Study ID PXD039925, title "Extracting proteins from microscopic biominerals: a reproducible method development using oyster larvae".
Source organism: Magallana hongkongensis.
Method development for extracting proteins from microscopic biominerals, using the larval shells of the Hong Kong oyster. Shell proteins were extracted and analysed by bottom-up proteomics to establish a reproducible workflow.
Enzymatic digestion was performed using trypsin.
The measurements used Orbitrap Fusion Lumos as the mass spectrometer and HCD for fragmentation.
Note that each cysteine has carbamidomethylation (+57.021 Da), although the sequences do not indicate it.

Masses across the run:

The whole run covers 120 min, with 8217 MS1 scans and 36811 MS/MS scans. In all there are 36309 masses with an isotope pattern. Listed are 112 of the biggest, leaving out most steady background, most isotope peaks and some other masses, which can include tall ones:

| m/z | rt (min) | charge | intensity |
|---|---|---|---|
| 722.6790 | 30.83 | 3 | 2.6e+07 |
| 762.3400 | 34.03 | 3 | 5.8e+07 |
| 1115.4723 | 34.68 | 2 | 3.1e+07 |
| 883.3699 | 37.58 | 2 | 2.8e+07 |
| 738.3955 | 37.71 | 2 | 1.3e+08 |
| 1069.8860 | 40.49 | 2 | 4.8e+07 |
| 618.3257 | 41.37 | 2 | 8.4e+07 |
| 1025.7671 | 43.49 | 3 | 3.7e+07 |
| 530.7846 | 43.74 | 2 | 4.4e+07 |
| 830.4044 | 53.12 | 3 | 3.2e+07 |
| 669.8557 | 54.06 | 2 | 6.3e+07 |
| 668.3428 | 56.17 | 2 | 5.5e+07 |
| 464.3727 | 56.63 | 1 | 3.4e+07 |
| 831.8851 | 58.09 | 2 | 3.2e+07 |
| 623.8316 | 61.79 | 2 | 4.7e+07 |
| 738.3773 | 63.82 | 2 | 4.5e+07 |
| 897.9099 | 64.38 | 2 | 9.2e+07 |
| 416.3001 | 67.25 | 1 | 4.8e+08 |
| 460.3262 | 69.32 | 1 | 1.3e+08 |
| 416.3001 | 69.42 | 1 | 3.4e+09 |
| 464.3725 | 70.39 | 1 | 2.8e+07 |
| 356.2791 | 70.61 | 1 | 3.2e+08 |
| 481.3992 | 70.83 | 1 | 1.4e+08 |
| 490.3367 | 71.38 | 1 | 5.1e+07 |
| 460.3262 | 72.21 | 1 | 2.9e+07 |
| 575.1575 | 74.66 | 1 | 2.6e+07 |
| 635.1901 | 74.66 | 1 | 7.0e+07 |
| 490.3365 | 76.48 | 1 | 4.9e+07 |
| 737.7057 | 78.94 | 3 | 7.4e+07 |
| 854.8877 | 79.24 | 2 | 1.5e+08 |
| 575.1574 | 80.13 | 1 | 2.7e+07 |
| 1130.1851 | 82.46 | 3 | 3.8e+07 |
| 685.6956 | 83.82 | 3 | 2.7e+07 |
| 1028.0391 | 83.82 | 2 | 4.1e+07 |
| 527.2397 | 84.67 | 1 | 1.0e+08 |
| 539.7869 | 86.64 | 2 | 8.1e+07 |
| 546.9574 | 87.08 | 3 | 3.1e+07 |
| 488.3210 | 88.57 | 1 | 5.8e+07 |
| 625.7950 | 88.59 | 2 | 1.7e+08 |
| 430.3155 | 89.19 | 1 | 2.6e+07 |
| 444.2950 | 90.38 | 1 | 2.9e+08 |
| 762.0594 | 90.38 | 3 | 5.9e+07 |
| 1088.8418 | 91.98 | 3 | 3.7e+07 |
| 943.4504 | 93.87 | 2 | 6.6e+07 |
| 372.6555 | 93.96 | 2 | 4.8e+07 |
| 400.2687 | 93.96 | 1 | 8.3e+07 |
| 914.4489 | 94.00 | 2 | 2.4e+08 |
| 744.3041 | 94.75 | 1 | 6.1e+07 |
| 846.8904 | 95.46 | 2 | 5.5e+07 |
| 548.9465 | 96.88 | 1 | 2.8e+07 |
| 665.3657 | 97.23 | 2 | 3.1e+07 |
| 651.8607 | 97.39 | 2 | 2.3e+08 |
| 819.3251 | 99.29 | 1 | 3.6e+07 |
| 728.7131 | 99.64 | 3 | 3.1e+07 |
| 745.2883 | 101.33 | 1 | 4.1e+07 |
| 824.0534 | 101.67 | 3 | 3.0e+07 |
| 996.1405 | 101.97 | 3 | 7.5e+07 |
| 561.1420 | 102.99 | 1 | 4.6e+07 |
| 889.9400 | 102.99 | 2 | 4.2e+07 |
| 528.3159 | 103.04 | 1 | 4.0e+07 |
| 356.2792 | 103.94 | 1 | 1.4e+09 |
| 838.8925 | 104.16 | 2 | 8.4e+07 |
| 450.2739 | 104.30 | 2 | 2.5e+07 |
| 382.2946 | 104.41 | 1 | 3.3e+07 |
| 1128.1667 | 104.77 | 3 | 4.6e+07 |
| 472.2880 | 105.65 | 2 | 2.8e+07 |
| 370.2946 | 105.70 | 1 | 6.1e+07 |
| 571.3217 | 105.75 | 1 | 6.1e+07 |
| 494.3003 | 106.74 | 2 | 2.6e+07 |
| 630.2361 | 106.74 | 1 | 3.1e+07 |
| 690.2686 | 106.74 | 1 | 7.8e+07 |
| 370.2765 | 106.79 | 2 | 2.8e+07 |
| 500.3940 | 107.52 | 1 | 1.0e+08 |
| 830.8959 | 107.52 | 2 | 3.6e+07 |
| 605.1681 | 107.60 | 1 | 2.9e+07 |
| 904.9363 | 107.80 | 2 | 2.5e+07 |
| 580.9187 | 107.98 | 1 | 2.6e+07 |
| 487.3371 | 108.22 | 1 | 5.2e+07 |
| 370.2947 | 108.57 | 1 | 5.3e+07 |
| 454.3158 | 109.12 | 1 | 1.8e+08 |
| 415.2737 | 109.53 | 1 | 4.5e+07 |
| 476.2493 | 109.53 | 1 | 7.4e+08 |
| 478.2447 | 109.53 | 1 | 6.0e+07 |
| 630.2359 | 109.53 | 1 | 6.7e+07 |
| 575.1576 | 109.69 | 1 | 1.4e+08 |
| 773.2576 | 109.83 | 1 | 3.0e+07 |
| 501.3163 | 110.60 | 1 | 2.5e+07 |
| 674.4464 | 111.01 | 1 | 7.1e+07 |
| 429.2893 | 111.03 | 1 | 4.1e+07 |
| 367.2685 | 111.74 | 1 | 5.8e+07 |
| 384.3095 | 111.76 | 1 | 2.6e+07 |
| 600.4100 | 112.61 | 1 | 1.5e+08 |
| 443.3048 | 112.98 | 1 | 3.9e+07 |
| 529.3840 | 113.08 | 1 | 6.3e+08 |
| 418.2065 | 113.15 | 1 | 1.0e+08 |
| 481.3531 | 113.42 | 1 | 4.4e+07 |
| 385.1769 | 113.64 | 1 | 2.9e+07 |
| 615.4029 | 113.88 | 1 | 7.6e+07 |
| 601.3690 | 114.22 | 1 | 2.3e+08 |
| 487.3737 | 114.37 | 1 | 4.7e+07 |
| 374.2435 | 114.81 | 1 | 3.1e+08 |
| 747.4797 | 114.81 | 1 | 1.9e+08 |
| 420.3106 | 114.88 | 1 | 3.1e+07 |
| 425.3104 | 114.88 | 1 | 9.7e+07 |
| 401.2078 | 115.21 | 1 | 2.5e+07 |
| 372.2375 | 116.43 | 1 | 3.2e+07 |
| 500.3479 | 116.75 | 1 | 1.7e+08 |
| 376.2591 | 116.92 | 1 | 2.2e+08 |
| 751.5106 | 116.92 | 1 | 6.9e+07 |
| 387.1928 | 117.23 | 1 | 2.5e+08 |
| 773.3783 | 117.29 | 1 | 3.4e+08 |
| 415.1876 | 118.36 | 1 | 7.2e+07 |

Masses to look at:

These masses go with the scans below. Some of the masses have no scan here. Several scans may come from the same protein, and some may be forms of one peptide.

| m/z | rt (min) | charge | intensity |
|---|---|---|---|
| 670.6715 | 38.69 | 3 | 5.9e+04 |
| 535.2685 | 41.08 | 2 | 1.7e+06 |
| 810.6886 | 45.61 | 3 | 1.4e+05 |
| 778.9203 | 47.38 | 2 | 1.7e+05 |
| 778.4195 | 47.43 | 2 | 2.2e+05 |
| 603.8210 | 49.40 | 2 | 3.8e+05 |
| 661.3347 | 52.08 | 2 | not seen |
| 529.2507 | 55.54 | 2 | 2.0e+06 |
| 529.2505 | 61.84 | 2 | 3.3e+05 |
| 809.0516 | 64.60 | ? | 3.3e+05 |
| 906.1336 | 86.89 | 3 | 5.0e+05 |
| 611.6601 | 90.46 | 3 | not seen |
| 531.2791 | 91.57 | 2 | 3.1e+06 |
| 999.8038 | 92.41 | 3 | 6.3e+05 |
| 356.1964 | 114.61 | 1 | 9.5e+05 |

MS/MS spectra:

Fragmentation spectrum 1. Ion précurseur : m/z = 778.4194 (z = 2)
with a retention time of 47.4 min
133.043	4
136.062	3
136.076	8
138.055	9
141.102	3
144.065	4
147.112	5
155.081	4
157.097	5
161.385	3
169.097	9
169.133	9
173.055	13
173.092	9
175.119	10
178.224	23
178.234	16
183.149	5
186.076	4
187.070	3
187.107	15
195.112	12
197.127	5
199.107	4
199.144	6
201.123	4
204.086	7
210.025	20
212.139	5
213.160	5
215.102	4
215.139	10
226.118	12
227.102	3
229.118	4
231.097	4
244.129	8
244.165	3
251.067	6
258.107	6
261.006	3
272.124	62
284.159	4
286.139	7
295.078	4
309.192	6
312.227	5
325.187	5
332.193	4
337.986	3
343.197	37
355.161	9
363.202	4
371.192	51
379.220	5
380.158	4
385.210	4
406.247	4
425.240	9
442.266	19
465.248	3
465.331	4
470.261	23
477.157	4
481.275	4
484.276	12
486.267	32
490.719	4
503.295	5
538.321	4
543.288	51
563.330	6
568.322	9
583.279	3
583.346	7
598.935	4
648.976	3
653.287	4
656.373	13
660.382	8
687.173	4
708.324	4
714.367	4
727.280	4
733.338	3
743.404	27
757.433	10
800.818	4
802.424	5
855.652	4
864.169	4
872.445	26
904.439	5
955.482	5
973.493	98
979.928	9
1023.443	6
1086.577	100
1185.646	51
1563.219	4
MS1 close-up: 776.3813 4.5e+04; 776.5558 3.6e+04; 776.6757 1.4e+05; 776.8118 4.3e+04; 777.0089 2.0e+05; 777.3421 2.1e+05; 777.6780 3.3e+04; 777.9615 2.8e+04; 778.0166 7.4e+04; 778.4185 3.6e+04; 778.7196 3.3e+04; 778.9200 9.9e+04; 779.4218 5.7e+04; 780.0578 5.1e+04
Peak annotations:
y1	147.112
y3	332.193
y5	486.267
y6	543.288
y7	656.373
y8	743.404
y9	872.445
y10	973.493
y11	1086.577
y12	1185.646
b2	157.097
b3	272.124
b4	371.192
b5	470.261
b6	583.346
y8-H2O^2	363.202
y10-H2O	955.482
a3	244.129
a4	343.197
a5	442.266
int. GP	155.081
int. GD	173.055
int. DV-CO	187.107
int. IT-H2O	197.127
int. VV	199.144
int. SI	201.123
int. VI	213.160
int. DV	215.102
int. IT	215.139
int. TE	231.097
int. VVI	312.227
int. IGPG	325.187
Possible peptides:
  VGDVVITESIGPGGQK - 99%
Protein: Uncharacterized protein (A0A8W8P3S0, Magallana gigas)

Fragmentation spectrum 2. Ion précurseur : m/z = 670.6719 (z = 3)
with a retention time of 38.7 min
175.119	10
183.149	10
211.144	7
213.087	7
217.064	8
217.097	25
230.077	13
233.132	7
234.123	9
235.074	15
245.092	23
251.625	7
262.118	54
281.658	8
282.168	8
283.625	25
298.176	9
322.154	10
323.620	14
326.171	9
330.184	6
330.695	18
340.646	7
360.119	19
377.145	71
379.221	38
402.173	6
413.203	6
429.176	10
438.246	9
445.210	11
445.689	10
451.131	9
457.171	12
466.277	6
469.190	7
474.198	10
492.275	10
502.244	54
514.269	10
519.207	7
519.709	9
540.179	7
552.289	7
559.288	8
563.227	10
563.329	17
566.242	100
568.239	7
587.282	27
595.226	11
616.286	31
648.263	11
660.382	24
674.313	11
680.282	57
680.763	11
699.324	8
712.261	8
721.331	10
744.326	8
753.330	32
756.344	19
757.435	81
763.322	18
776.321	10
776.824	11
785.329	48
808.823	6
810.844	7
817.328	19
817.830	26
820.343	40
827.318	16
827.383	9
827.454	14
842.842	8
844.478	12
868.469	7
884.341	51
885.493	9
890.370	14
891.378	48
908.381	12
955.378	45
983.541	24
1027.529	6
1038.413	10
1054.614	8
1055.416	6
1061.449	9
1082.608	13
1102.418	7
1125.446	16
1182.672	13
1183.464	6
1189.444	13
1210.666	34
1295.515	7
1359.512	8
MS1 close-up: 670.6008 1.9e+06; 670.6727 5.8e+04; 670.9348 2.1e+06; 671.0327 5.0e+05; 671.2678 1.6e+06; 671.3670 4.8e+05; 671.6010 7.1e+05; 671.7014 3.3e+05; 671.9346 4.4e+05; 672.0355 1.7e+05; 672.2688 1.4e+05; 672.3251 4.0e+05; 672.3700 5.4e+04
Peak annotations: no assignments
Possible peptides: no reliable match

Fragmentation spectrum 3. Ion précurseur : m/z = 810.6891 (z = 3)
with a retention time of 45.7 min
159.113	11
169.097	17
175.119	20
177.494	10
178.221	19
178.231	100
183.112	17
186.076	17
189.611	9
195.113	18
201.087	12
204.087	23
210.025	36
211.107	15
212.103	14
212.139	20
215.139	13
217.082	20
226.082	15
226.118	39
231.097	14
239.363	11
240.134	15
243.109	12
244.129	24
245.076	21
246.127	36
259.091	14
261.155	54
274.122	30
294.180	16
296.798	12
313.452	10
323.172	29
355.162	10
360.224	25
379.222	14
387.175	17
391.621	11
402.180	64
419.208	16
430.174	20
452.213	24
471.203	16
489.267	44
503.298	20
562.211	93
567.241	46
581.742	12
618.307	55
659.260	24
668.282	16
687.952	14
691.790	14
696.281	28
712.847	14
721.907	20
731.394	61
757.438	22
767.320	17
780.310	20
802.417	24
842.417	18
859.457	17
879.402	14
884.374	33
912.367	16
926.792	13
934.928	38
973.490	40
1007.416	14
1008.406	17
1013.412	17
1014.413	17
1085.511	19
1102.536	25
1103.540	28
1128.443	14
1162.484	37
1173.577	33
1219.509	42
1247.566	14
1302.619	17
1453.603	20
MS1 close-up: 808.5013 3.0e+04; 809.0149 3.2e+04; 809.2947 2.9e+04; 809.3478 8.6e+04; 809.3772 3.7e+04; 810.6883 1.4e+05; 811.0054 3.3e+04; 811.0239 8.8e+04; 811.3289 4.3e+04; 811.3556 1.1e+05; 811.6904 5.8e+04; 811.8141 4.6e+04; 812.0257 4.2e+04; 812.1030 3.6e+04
Peak annotations:
y2	261.155
y3	360.224
y4	489.267
y5	618.307
y6	731.394
y7	859.457
y8	973.490
y9	1102.536
y10	1173.577
y11	1302.619
y16^2	934.928
b2	274.122
b3	402.180
b4	562.211
b5	659.260
b7	884.374
b8	1013.412
b9	1128.443
y2-NH3	244.129
y7-NH3	842.417
y9-NH3	1085.511
a2	246.127
int. PPQ	323.172
int. PQE	355.162
int. PPQE	452.213
int. PPQED	567.241
int. PPQEDE	696.281
b8 isotope	1014.413
y9 isotope	1103.540
Possible peptides:
  CLQCPPQEDEAENQLEEVNK - 99%
Protein: Glucose-fructose oxidoreductase domain-containing protein 1 (CGI_10007728, K1PTI3, Magallana gigas)

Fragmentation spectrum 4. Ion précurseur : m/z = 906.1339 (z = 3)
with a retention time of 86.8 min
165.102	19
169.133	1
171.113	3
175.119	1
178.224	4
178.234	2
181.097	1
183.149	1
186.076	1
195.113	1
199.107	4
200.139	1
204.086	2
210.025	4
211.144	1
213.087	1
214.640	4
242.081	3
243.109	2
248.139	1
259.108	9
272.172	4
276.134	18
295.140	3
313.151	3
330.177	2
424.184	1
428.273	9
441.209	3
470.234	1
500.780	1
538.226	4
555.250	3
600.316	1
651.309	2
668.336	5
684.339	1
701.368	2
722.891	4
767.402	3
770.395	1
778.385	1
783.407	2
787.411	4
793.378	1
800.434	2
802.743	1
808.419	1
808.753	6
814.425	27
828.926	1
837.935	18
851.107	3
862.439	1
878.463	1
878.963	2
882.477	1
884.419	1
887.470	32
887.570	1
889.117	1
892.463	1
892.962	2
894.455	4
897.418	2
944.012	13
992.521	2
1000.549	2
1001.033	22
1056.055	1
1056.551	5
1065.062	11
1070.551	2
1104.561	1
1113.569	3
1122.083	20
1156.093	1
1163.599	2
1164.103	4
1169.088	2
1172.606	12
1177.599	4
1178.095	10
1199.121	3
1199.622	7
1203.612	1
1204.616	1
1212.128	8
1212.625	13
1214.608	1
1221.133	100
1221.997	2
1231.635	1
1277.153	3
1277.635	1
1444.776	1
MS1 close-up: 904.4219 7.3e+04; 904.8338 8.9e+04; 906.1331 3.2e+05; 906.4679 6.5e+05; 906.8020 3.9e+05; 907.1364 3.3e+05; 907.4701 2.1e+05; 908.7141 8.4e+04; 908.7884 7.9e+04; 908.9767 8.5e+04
Peak annotations:
y1	175.119
y2	272.172
y3	428.273
y3^2	214.640
y5	600.316
y6	701.368
y7	800.434
y9	1000.549
y9^2	500.780
y13	1444.776
y13^2	722.891
y14^2	787.411
y15^2	837.935
y16^2	887.470
y17^2	944.012
y18^2	1001.033
y19^2	1065.062
y20^2	1122.083
y21^2	1172.606
y22^2	1221.133
y22^3	814.425
b2	276.134
y6-NH3	684.339
y7-NH3	783.407
y8-NH3	882.477
y11-H2O	1212.625
y15-H2O^2	828.926
y16-H2O^2	878.463
y16-NH3^2	878.963
y18-NH3^2	992.521
y19-H2O^2	1056.055
y19-NH3^2	1056.551
y20-NH3^2	1113.569
y21-H2O^2	1163.599
y21-NH3^2	1164.103
y22-H2O^2	1212.128
b2-NH3	259.108
b22-NH3^2	1214.608
a2	248.139
int. PT-CO	171.113
int. PT-H2O	181.097
int. PT	199.107
int. NQ	243.109
int. PTN-H2O	295.140
int. PTN	313.151
int. QPTN	441.209
int. NQNI	470.234
int. PTNQN	555.250
int. PTNQNI	668.336
Possible peptides:
  FQPTNQNIVTETITETVVTGDRPR - 99%
Protein: Uncharacterized protein (A0A8W8P3S0, Magallana gigas)

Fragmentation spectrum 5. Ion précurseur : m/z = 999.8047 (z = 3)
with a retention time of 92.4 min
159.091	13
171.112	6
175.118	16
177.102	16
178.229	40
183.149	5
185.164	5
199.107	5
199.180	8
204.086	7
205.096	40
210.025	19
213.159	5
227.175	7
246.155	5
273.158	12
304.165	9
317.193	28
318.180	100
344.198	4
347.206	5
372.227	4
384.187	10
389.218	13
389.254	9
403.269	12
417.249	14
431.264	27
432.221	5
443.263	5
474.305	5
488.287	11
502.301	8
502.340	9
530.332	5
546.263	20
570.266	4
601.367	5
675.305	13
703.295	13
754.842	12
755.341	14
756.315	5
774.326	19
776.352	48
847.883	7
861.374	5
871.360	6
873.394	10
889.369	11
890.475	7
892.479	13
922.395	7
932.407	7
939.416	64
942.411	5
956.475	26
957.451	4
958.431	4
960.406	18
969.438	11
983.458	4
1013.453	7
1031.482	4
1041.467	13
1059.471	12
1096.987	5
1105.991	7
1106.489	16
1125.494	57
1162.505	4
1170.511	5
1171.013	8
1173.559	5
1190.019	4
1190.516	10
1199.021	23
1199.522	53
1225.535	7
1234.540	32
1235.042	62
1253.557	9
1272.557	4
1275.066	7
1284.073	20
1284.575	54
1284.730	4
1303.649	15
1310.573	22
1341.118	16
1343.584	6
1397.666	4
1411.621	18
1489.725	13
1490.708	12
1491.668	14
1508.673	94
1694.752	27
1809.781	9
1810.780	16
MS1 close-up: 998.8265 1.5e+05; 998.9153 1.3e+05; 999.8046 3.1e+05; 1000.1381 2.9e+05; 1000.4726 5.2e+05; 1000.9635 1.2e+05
Peak annotations:
y1	175.118
y2	246.155
y3	317.193
y4	432.221
y5	546.263
y6	675.305
y7	776.352
y8	939.416
y9	1125.494
y10	1253.557
y11	1310.573
y12	1411.621
y13	1508.673
y13^2	754.842
y14	1694.752
y14^2	847.883
y15	1809.781
y16^2	969.438
y18^2	1041.467
y19^2	1105.991
y20^2	1170.511
y21^2	1199.021
y22^2	1234.540
y23^2	1284.073
b2	205.096
b3	318.180
b4	431.264
b5	530.332
b6	601.367
b13	1303.649
b14	1489.725
b24^2	1341.118
y8-NH3	922.395
y19-H2O^2	1096.987
y21-H2O^2	1190.019
y21-NH3^2	1190.516
y22-H2O^2	1225.535
a2	177.102
a4	403.269
a5	502.340
int. VA	171.112
int. IV-CO	185.164
int. PT	199.107
int. LI-CO	199.180
int. IV	213.159
int. LI	227.175
int. GSK	273.158
int. PTGQ	384.187
int. PTGQW	570.266
immonium W	159.091
y13^2 isotope	755.341
y19^2 isotope	1106.489
y20^2 isotope	1171.013
y21^2 isotope	1199.522
y22^2 isotope	1235.042
y23^2 isotope	1284.575
y15 isotope	1810.780
Possible peptides:
  GFLIVAGEEGSKDWPTGQWYTENDAAR - 99%
Protein: Reelin domain-containing protein (A0A8W8KD97, Magallana gigas)

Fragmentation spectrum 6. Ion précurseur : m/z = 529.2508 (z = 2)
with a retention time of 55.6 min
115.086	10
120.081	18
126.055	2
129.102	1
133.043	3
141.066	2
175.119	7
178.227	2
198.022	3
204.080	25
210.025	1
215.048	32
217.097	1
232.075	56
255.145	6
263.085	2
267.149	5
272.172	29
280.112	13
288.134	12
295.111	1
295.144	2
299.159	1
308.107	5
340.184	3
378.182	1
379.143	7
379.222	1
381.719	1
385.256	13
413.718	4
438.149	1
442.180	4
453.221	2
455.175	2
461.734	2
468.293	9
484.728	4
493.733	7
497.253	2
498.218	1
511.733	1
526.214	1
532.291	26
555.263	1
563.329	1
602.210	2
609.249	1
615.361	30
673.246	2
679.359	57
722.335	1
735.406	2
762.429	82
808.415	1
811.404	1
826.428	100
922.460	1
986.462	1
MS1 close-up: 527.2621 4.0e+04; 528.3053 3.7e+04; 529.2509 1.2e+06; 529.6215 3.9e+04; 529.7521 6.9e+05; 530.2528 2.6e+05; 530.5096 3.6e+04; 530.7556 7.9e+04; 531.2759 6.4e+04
Peak annotations:
y1	175.119
y2	272.172
y3	385.256
y4	532.291
y5	679.359
y5^2	340.184
y6	826.428
y6^2	413.718
y7	986.462
y7^2	493.733
b2	232.075
b3	379.143
b4	526.214
b5	673.246
y2-NH3	255.145
y4-CH4SO	468.293
y5-CH4SO	615.361
y6-CH4SO	762.429
y6-CH4SO^2	381.719
y7-CH4SO	922.460
y7-CH4SO^2	461.734
b5-CH4SO	609.249
b6-CH4SO	722.335
a2	204.080
a4	498.218
prec-CH4SO^2	497.253
int. FF-CO	267.149
int. CF-CO	280.112
int. FM[+15.9949]	295.111
int. FF	295.144
int. CF	308.107
int. FFM[+15.9949]	442.180
int. CFF	455.175
int. FFM[+15.9949]I	555.263
int. CFFM[+15.9949]	602.210
immonium F	120.081
immonium C(cam)	133.043
Possible peptides:
  ACFFM[+15.9949]IPR - 99%
Protein: Reelin domain-containing protein (A0A8W8KD97, Magallana gigas)

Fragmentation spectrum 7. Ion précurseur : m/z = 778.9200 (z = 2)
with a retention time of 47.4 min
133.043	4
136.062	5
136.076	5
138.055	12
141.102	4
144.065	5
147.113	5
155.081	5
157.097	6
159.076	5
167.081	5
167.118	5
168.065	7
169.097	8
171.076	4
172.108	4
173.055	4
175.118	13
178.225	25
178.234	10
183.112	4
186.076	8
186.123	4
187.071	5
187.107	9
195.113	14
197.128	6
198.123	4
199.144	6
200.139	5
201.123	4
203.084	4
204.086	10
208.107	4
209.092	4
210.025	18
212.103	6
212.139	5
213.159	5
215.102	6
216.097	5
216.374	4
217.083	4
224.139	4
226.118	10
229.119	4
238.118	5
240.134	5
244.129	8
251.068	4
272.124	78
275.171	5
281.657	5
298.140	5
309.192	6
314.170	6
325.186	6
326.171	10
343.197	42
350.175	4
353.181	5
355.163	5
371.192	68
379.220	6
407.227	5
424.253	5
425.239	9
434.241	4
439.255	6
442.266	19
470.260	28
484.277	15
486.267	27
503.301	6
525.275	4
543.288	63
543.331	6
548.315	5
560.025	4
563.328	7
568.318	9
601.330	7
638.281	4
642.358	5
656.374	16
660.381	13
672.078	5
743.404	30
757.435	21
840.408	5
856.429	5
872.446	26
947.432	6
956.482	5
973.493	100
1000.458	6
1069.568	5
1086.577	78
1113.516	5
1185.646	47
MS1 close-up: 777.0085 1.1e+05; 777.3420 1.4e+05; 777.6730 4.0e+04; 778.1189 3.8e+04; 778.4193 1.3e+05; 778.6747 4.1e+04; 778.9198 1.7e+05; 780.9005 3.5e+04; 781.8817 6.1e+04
Peak annotations:
y1	147.113
y2	275.171
y5	486.267
y6	543.288
y7	656.374
y8	743.404
y9	872.446
y10	973.493
y11	1086.577
y12	1185.646
b2	157.097
b3	272.124
b4	371.192
b5	470.260
b4-H2O	353.181
a3	244.129
a4	343.197
a5	442.266
int. GP	155.081
int. GD	173.055
int. SI-H2O	183.112
int. DV-CO	187.107
int. VV	199.144
int. SI	201.123
int. GPG	212.103
int. VI	213.159
int. DV	215.102
int. ES	217.083
int. DVV	314.170
int. IGPG	325.186
Possible peptides:
  VGDVVITESIGPGGQK picked at isotope +1 - 99%
Protein: Uncharacterized protein (A0A8W8P3S0, Magallana gigas)

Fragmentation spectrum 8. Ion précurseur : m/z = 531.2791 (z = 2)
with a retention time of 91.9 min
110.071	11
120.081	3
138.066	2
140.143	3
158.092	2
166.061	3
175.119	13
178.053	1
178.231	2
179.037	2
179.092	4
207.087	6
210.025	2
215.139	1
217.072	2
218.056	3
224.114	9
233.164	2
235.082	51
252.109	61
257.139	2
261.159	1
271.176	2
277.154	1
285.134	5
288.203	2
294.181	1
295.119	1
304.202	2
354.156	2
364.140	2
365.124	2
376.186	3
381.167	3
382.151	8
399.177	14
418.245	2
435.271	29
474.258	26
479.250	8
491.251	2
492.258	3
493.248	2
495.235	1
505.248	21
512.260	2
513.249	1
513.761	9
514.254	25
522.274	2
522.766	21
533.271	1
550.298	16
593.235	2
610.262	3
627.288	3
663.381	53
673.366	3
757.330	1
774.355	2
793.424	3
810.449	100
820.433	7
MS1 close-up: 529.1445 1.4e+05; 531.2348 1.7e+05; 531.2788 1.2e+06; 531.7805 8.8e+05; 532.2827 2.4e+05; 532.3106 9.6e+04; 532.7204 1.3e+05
Peak annotations:
y1	175.119
y2	288.203
y5	663.381
y6	810.449
b2	252.109
b3	399.177
b6	774.355
y1-NH3	158.092
y2-NH3	271.176
y6-NH3	793.424
b2-NH3	235.082
b3-H2O	381.167
b3-NH3	382.151
b6-NH3	757.330
a2	224.114
prec-H2O^2	522.274
prec-NH3^2	522.766
int. FVE	376.186
immonium H	110.071
immonium F	120.081
Possible peptides:
  HNFFVEIR - 80%
Protein: Uncharacterized protein (A0A8W8LR70, Magallana gigas), if the peptide is right

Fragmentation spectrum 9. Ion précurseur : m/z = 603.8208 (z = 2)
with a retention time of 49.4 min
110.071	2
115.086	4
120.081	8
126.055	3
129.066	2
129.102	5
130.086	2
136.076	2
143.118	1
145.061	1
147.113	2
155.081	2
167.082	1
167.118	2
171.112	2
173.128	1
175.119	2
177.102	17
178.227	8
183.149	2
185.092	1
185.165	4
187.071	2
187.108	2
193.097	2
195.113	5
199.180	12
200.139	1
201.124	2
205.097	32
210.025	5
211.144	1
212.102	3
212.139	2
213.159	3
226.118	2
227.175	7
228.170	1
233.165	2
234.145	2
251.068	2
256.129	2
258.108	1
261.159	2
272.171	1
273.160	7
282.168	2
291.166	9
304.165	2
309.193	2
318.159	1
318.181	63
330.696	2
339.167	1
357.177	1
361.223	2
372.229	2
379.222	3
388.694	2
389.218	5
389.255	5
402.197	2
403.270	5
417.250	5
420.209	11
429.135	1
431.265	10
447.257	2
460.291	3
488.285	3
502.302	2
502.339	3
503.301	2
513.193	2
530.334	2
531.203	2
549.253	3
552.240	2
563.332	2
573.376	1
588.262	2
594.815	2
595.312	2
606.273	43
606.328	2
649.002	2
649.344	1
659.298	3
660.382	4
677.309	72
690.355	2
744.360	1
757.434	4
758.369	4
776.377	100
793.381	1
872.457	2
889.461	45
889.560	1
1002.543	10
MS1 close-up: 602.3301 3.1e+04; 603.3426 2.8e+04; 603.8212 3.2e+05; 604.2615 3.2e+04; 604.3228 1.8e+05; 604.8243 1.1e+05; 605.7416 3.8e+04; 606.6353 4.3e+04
Relative to scan 5, this peptide measures about 1790.77 Da lighter. Shared peaks include that scan's b2, b3, b4 and b5. Shifted by that mass, divided by the ion's charge: scan 5's y23^2 to 388.694 (y8^2 here).
Peak annotations:
y1	147.113
y2	234.145
y3	291.166
y4	420.209
y5	549.253
y6	606.273
y7	677.309
y8	776.377
y8^2	388.694
y9	889.461
y10	1002.543
b2	205.097
b3	318.181
b4	431.265
b5	530.334
y1-H2O	129.102
y1-NH3	130.086
y4-H2O	402.197
y6-H2O	588.262
y7-H2O	659.298
y8-H2O	758.369
a2	177.102
a4	403.270
a5	502.339
prec-H2O^2	594.815
prec-NH3^2	595.312
int. AG	129.066
int. VA-CO	143.118
int. GS	145.061
int. VA	171.112
int. IV-CO	185.165
int. GE	187.071
int. LI-CO	199.180
int. IV	213.159
int. LI	227.175
int. FL-CO	233.165
int. AGE	258.108
int. FL	261.159
int. VAGE	357.177
immonium F	120.081
Possible peptides:
  GFLIVAGEEGSK - 99%
Protein: Reelin domain-containing protein (A0A8W8KD97, Magallana gigas)

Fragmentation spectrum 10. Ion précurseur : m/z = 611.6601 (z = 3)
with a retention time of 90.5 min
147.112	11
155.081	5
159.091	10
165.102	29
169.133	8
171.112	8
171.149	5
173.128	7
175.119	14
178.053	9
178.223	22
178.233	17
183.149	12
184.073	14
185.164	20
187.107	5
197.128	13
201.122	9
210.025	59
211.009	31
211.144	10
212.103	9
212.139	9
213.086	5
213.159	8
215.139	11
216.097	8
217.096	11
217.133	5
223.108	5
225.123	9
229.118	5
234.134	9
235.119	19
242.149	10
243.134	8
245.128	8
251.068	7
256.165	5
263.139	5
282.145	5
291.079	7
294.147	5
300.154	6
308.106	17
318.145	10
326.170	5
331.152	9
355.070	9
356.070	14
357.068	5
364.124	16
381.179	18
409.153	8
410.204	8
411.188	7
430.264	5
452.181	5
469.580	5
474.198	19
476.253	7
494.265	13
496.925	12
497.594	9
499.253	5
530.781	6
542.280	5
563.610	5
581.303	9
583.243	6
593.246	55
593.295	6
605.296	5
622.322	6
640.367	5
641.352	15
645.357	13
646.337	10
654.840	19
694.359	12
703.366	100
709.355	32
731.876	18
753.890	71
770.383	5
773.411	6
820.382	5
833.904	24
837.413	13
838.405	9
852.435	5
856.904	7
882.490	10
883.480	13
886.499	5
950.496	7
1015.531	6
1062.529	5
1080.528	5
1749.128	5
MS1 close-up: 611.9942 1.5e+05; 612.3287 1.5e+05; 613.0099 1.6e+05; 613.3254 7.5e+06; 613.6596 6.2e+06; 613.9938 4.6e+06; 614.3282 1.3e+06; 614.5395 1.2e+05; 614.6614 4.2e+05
Peak annotations:
y1	147.112
y2	294.147
y3	381.179
y4	494.265
y5	622.322
y6	709.355
y7	837.413
y8	950.496
b2	213.159
b6	641.352
b8	883.480
y4-CH4SO	430.264
y4-H2O	476.253
y5-NH3	605.296
y6-CH4SO	645.357
y7-CH4SO	773.411
y7-NH3	820.382
y7-H2O^2	410.204
y8-CH4SO	886.499
a2	185.164
Possible peptides:
  VLQ[+0.9840]GLEIELQSQLSM[+15.9949]K - 60%
Protein: Keratin, type I cytoskeletal 16 (KRT16, P08779, Homo sapiens) (or a close relative), a common contaminant, if the peptide is right

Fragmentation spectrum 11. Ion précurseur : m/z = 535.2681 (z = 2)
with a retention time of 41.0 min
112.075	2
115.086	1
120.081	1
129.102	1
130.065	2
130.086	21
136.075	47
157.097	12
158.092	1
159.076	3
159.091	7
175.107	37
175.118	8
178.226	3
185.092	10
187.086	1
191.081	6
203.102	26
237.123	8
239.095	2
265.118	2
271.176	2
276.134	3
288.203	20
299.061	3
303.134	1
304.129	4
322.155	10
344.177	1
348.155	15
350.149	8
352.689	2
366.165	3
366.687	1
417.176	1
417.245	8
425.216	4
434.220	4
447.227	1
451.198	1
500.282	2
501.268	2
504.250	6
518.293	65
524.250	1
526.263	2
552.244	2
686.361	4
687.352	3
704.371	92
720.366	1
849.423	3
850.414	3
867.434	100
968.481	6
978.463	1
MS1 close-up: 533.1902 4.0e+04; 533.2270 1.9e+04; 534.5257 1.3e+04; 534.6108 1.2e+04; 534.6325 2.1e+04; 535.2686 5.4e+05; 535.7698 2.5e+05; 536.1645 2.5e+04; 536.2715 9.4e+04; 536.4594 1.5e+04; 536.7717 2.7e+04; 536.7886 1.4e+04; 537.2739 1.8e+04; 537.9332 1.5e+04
Peak annotations:
y1	175.118
y2	288.203
y3	417.245
y4	518.293
y5	704.371
y5^2	352.689
y6	867.434
y6^2	434.220
y7	968.481
b2	203.102
b3	366.165
b4	552.244
y1-NH3	158.092
y2-NH3	271.176
y4-H2O	500.282
y4-NH3	501.268
y5-H2O	686.361
y5-NH3	687.352
y5-NH3^2	344.177
y6-H2O	849.423
y6-NH3	850.414
y6-H2O^2	425.216
b2-H2O	185.092
b3-H2O	348.155
a2	175.107
a4	524.250
prec-H2O^2	526.263
int. TY-CO	237.123
int. TY	265.118
int. YW-CO	322.155
int. YW	350.149
int. WTE	417.176
int. TYW	451.198
immonium Y	136.075
immonium W	159.091
Possible peptides:
  TTYWTEIR - 99%
Protein: Reelin domain-containing protein (A0A8W8KD97, Magallana gigas)

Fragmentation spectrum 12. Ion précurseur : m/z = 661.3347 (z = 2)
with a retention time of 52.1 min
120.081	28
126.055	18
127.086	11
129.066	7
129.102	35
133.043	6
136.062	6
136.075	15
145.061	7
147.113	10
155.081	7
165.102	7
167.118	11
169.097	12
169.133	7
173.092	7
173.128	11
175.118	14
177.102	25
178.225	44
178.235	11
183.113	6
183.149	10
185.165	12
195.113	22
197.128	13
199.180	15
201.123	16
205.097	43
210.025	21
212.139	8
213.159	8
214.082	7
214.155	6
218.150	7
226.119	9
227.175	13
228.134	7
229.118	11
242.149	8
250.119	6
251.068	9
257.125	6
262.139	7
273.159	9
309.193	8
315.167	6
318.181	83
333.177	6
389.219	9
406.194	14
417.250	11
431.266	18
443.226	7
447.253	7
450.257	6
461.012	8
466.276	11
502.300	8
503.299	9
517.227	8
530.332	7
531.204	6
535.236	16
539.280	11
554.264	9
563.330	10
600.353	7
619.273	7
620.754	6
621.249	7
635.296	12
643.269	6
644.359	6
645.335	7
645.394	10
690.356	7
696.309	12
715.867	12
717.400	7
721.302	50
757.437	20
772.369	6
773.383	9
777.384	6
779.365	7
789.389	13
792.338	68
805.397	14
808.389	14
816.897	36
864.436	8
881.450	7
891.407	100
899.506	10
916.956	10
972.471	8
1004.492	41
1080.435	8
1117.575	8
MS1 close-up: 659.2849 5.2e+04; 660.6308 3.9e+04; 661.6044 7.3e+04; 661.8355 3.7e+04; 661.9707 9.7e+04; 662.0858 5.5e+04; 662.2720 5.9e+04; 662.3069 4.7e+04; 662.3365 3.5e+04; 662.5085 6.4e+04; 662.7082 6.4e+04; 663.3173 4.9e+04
Compared with scan 9, the neutral mass is about 115.03 Da heavier. Shared peaks include that scan's b2, b3, b4 and b5. Moved by the same mass: scan 9's y1 to 262.139 (y2 here), y3 to 406.194 (y4 here), y4 to 535.236 (y5 here), y6 to 721.302 (y7 here), y7 to 792.338 (y8 here).
Peak annotations:
y2	262.139
y4	406.194
y5	535.236
y7	721.302
y8	792.338
y9	891.407
y10	1004.492
y11	1117.575
b2	205.097
b3	318.181
b4	431.266
b5	530.332
y5-H2O	517.227
a2	177.102
int. VAG	228.134
immonium F	120.081
Possible peptides:
  GFLIVAGEEGSKD - 99%
Protein: Reelin domain-containing protein (A0A8W8KD97, Magallana gigas)

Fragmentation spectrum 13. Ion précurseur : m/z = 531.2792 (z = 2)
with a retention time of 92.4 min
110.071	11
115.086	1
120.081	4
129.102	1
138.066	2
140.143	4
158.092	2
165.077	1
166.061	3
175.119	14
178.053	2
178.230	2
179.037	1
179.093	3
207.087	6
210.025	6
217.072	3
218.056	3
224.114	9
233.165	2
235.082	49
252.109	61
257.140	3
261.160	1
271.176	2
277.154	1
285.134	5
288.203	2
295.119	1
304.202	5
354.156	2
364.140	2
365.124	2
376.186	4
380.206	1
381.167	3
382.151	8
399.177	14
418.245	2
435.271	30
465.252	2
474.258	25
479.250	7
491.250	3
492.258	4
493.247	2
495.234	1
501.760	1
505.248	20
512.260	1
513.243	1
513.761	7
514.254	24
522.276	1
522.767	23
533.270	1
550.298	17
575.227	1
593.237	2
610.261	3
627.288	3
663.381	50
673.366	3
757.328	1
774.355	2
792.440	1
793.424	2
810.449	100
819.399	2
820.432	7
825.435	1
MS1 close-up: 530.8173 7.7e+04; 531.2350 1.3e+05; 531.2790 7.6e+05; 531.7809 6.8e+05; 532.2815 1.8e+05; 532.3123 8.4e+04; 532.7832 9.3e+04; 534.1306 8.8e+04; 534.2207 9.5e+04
Peak annotations:
y1	175.119
y2	288.203
y5	663.381
y6	810.449
b2	252.109
b3	399.177
b6	774.355
y1-NH3	158.092
y2-NH3	271.176
y6-H2O	792.440
y6-NH3	793.424
b2-NH3	235.082
b3-H2O	381.167
b3-NH3	382.151
b6-NH3	757.328
a2	224.114
prec-H2O^2	522.276
prec-NH3^2	522.767
int. FVE	376.186
immonium H	110.071
immonium F	120.081
Possible peptides:
  HNFFVEIR - 70%
  NHFFVEIR - 5%
The peaks leave doubt about the order of one residue pair.
Protein: Uncharacterized protein (A0A8W8LR70, Magallana gigas), if the peptide is right

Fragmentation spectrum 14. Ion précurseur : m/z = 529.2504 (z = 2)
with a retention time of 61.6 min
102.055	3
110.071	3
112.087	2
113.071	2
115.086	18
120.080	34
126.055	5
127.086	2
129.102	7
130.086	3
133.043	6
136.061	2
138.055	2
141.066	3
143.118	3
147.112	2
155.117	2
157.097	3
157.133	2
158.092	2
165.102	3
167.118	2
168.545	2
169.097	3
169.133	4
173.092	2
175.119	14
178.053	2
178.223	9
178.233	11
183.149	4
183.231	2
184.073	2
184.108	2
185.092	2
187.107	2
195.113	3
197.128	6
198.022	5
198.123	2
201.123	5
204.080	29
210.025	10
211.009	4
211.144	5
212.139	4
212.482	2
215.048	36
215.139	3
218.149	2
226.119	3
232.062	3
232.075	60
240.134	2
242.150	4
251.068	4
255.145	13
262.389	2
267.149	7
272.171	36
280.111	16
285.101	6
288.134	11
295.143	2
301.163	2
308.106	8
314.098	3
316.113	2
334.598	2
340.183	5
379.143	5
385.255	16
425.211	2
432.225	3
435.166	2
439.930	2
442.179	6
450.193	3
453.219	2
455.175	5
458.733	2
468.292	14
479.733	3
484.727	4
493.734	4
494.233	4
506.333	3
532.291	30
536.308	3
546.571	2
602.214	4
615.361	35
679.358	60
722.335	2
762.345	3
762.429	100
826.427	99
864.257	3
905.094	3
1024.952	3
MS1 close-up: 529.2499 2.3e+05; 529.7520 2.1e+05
The same precursor as scan 6, but 6 min later. The peaks in common include that scan's y1, y2, y3, y4, y5, y5^2, y6 and y7^2.
Peak annotations:
y1	175.119
y2	272.171
y3	385.255
y4	532.291
y5	679.358
y5^2	340.183
y6	826.427
y7^2	493.734
b2	232.075
b3	379.143
y1-NH3	158.092
y2-NH3	255.145
y4-CH4SO	468.292
y5-CH4SO	615.361
y6-CH4SO	762.429
b6-CH4SO	722.335
a2	204.080
int. IP-CO	183.149
int. IP	211.144
int. FF-CO	267.149
int. CF-CO	280.111
int. FF	295.143
int. CF	308.106
int. FFM[+15.9949]	442.179
int. CFF	455.175
immonium R-NH3	112.087
immonium F	120.080
immonium C(cam)	133.043
y7^2 isotope	494.233
Possible peptides:
  ACFFM[+15.9949]IPR - 99%
Protein: Reelin domain-containing protein (A0A8W8KD97, Magallana gigas)

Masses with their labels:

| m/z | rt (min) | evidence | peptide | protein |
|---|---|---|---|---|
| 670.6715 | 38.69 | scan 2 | unknown | - |
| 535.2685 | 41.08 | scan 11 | TTYWTEIR | Reelin domain-containing protein (A0A8W8KD97) |
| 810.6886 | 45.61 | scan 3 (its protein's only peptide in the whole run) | CLQCPPQEDEAENQLEEVNK | Glucose-fructose oxidoreductase domain-containing protein 1 (K1PTI3) (rests on one peptide) |
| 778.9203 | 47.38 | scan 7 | VGDVVITESIGPGGQK picked at isotope +1 | Uncharacterized protein (A0A8W8P3S0) |
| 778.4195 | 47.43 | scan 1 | VGDVVITESIGPGGQK | Uncharacterized protein (A0A8W8P3S0) |
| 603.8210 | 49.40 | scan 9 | GFLIVAGEEGSK | Reelin domain-containing protein (A0A8W8KD97) |
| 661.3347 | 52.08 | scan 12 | GFLIVAGEEGSKD | Reelin domain-containing protein (A0A8W8KD97) |
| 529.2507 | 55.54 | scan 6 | ACFFM[+15.9949]IPR | Reelin domain-containing protein (A0A8W8KD97) |
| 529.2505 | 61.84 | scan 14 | ACFFM[+15.9949]IPR | Reelin domain-containing protein (A0A8W8KD97) |
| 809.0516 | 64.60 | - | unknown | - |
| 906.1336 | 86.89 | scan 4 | FQPTNQNIVTETITETVVTGDRPR | Uncharacterized protein (A0A8W8P3S0) |
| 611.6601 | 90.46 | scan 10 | VLQ[+0.9840]GLEIELQSQLSM[+15.9949]K (uncertain) | KRT16 of Homo sapiens (or a close relative), a contaminant, if the peptide is right |
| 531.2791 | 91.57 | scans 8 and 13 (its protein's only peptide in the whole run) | HNFFVEIR (uncertain) | Uncharacterized protein (A0A8W8LR70), if the peptide is right (rests on one peptide) |
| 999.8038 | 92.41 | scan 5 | GFLIVAGEEGSKDWPTGQWYTENDAAR | Reelin domain-containing protein (A0A8W8KD97) |
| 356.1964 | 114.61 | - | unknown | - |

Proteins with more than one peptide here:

- Scans 1, 4 and 7: 2 peptides of Uncharacterized protein (A0A8W8P3S0, Magallana gigas). These scans cover residues 1571-1594 and 1663-1678 of its 2067 residues.
- Scans 5, 6, 9, 11, 12 and 14: 5 peptides of Reelin domain-containing protein (A0A8W8KD97, Magallana gigas). These scans cover residues 29-36, 81-107 and 155-162 of its 277 residues.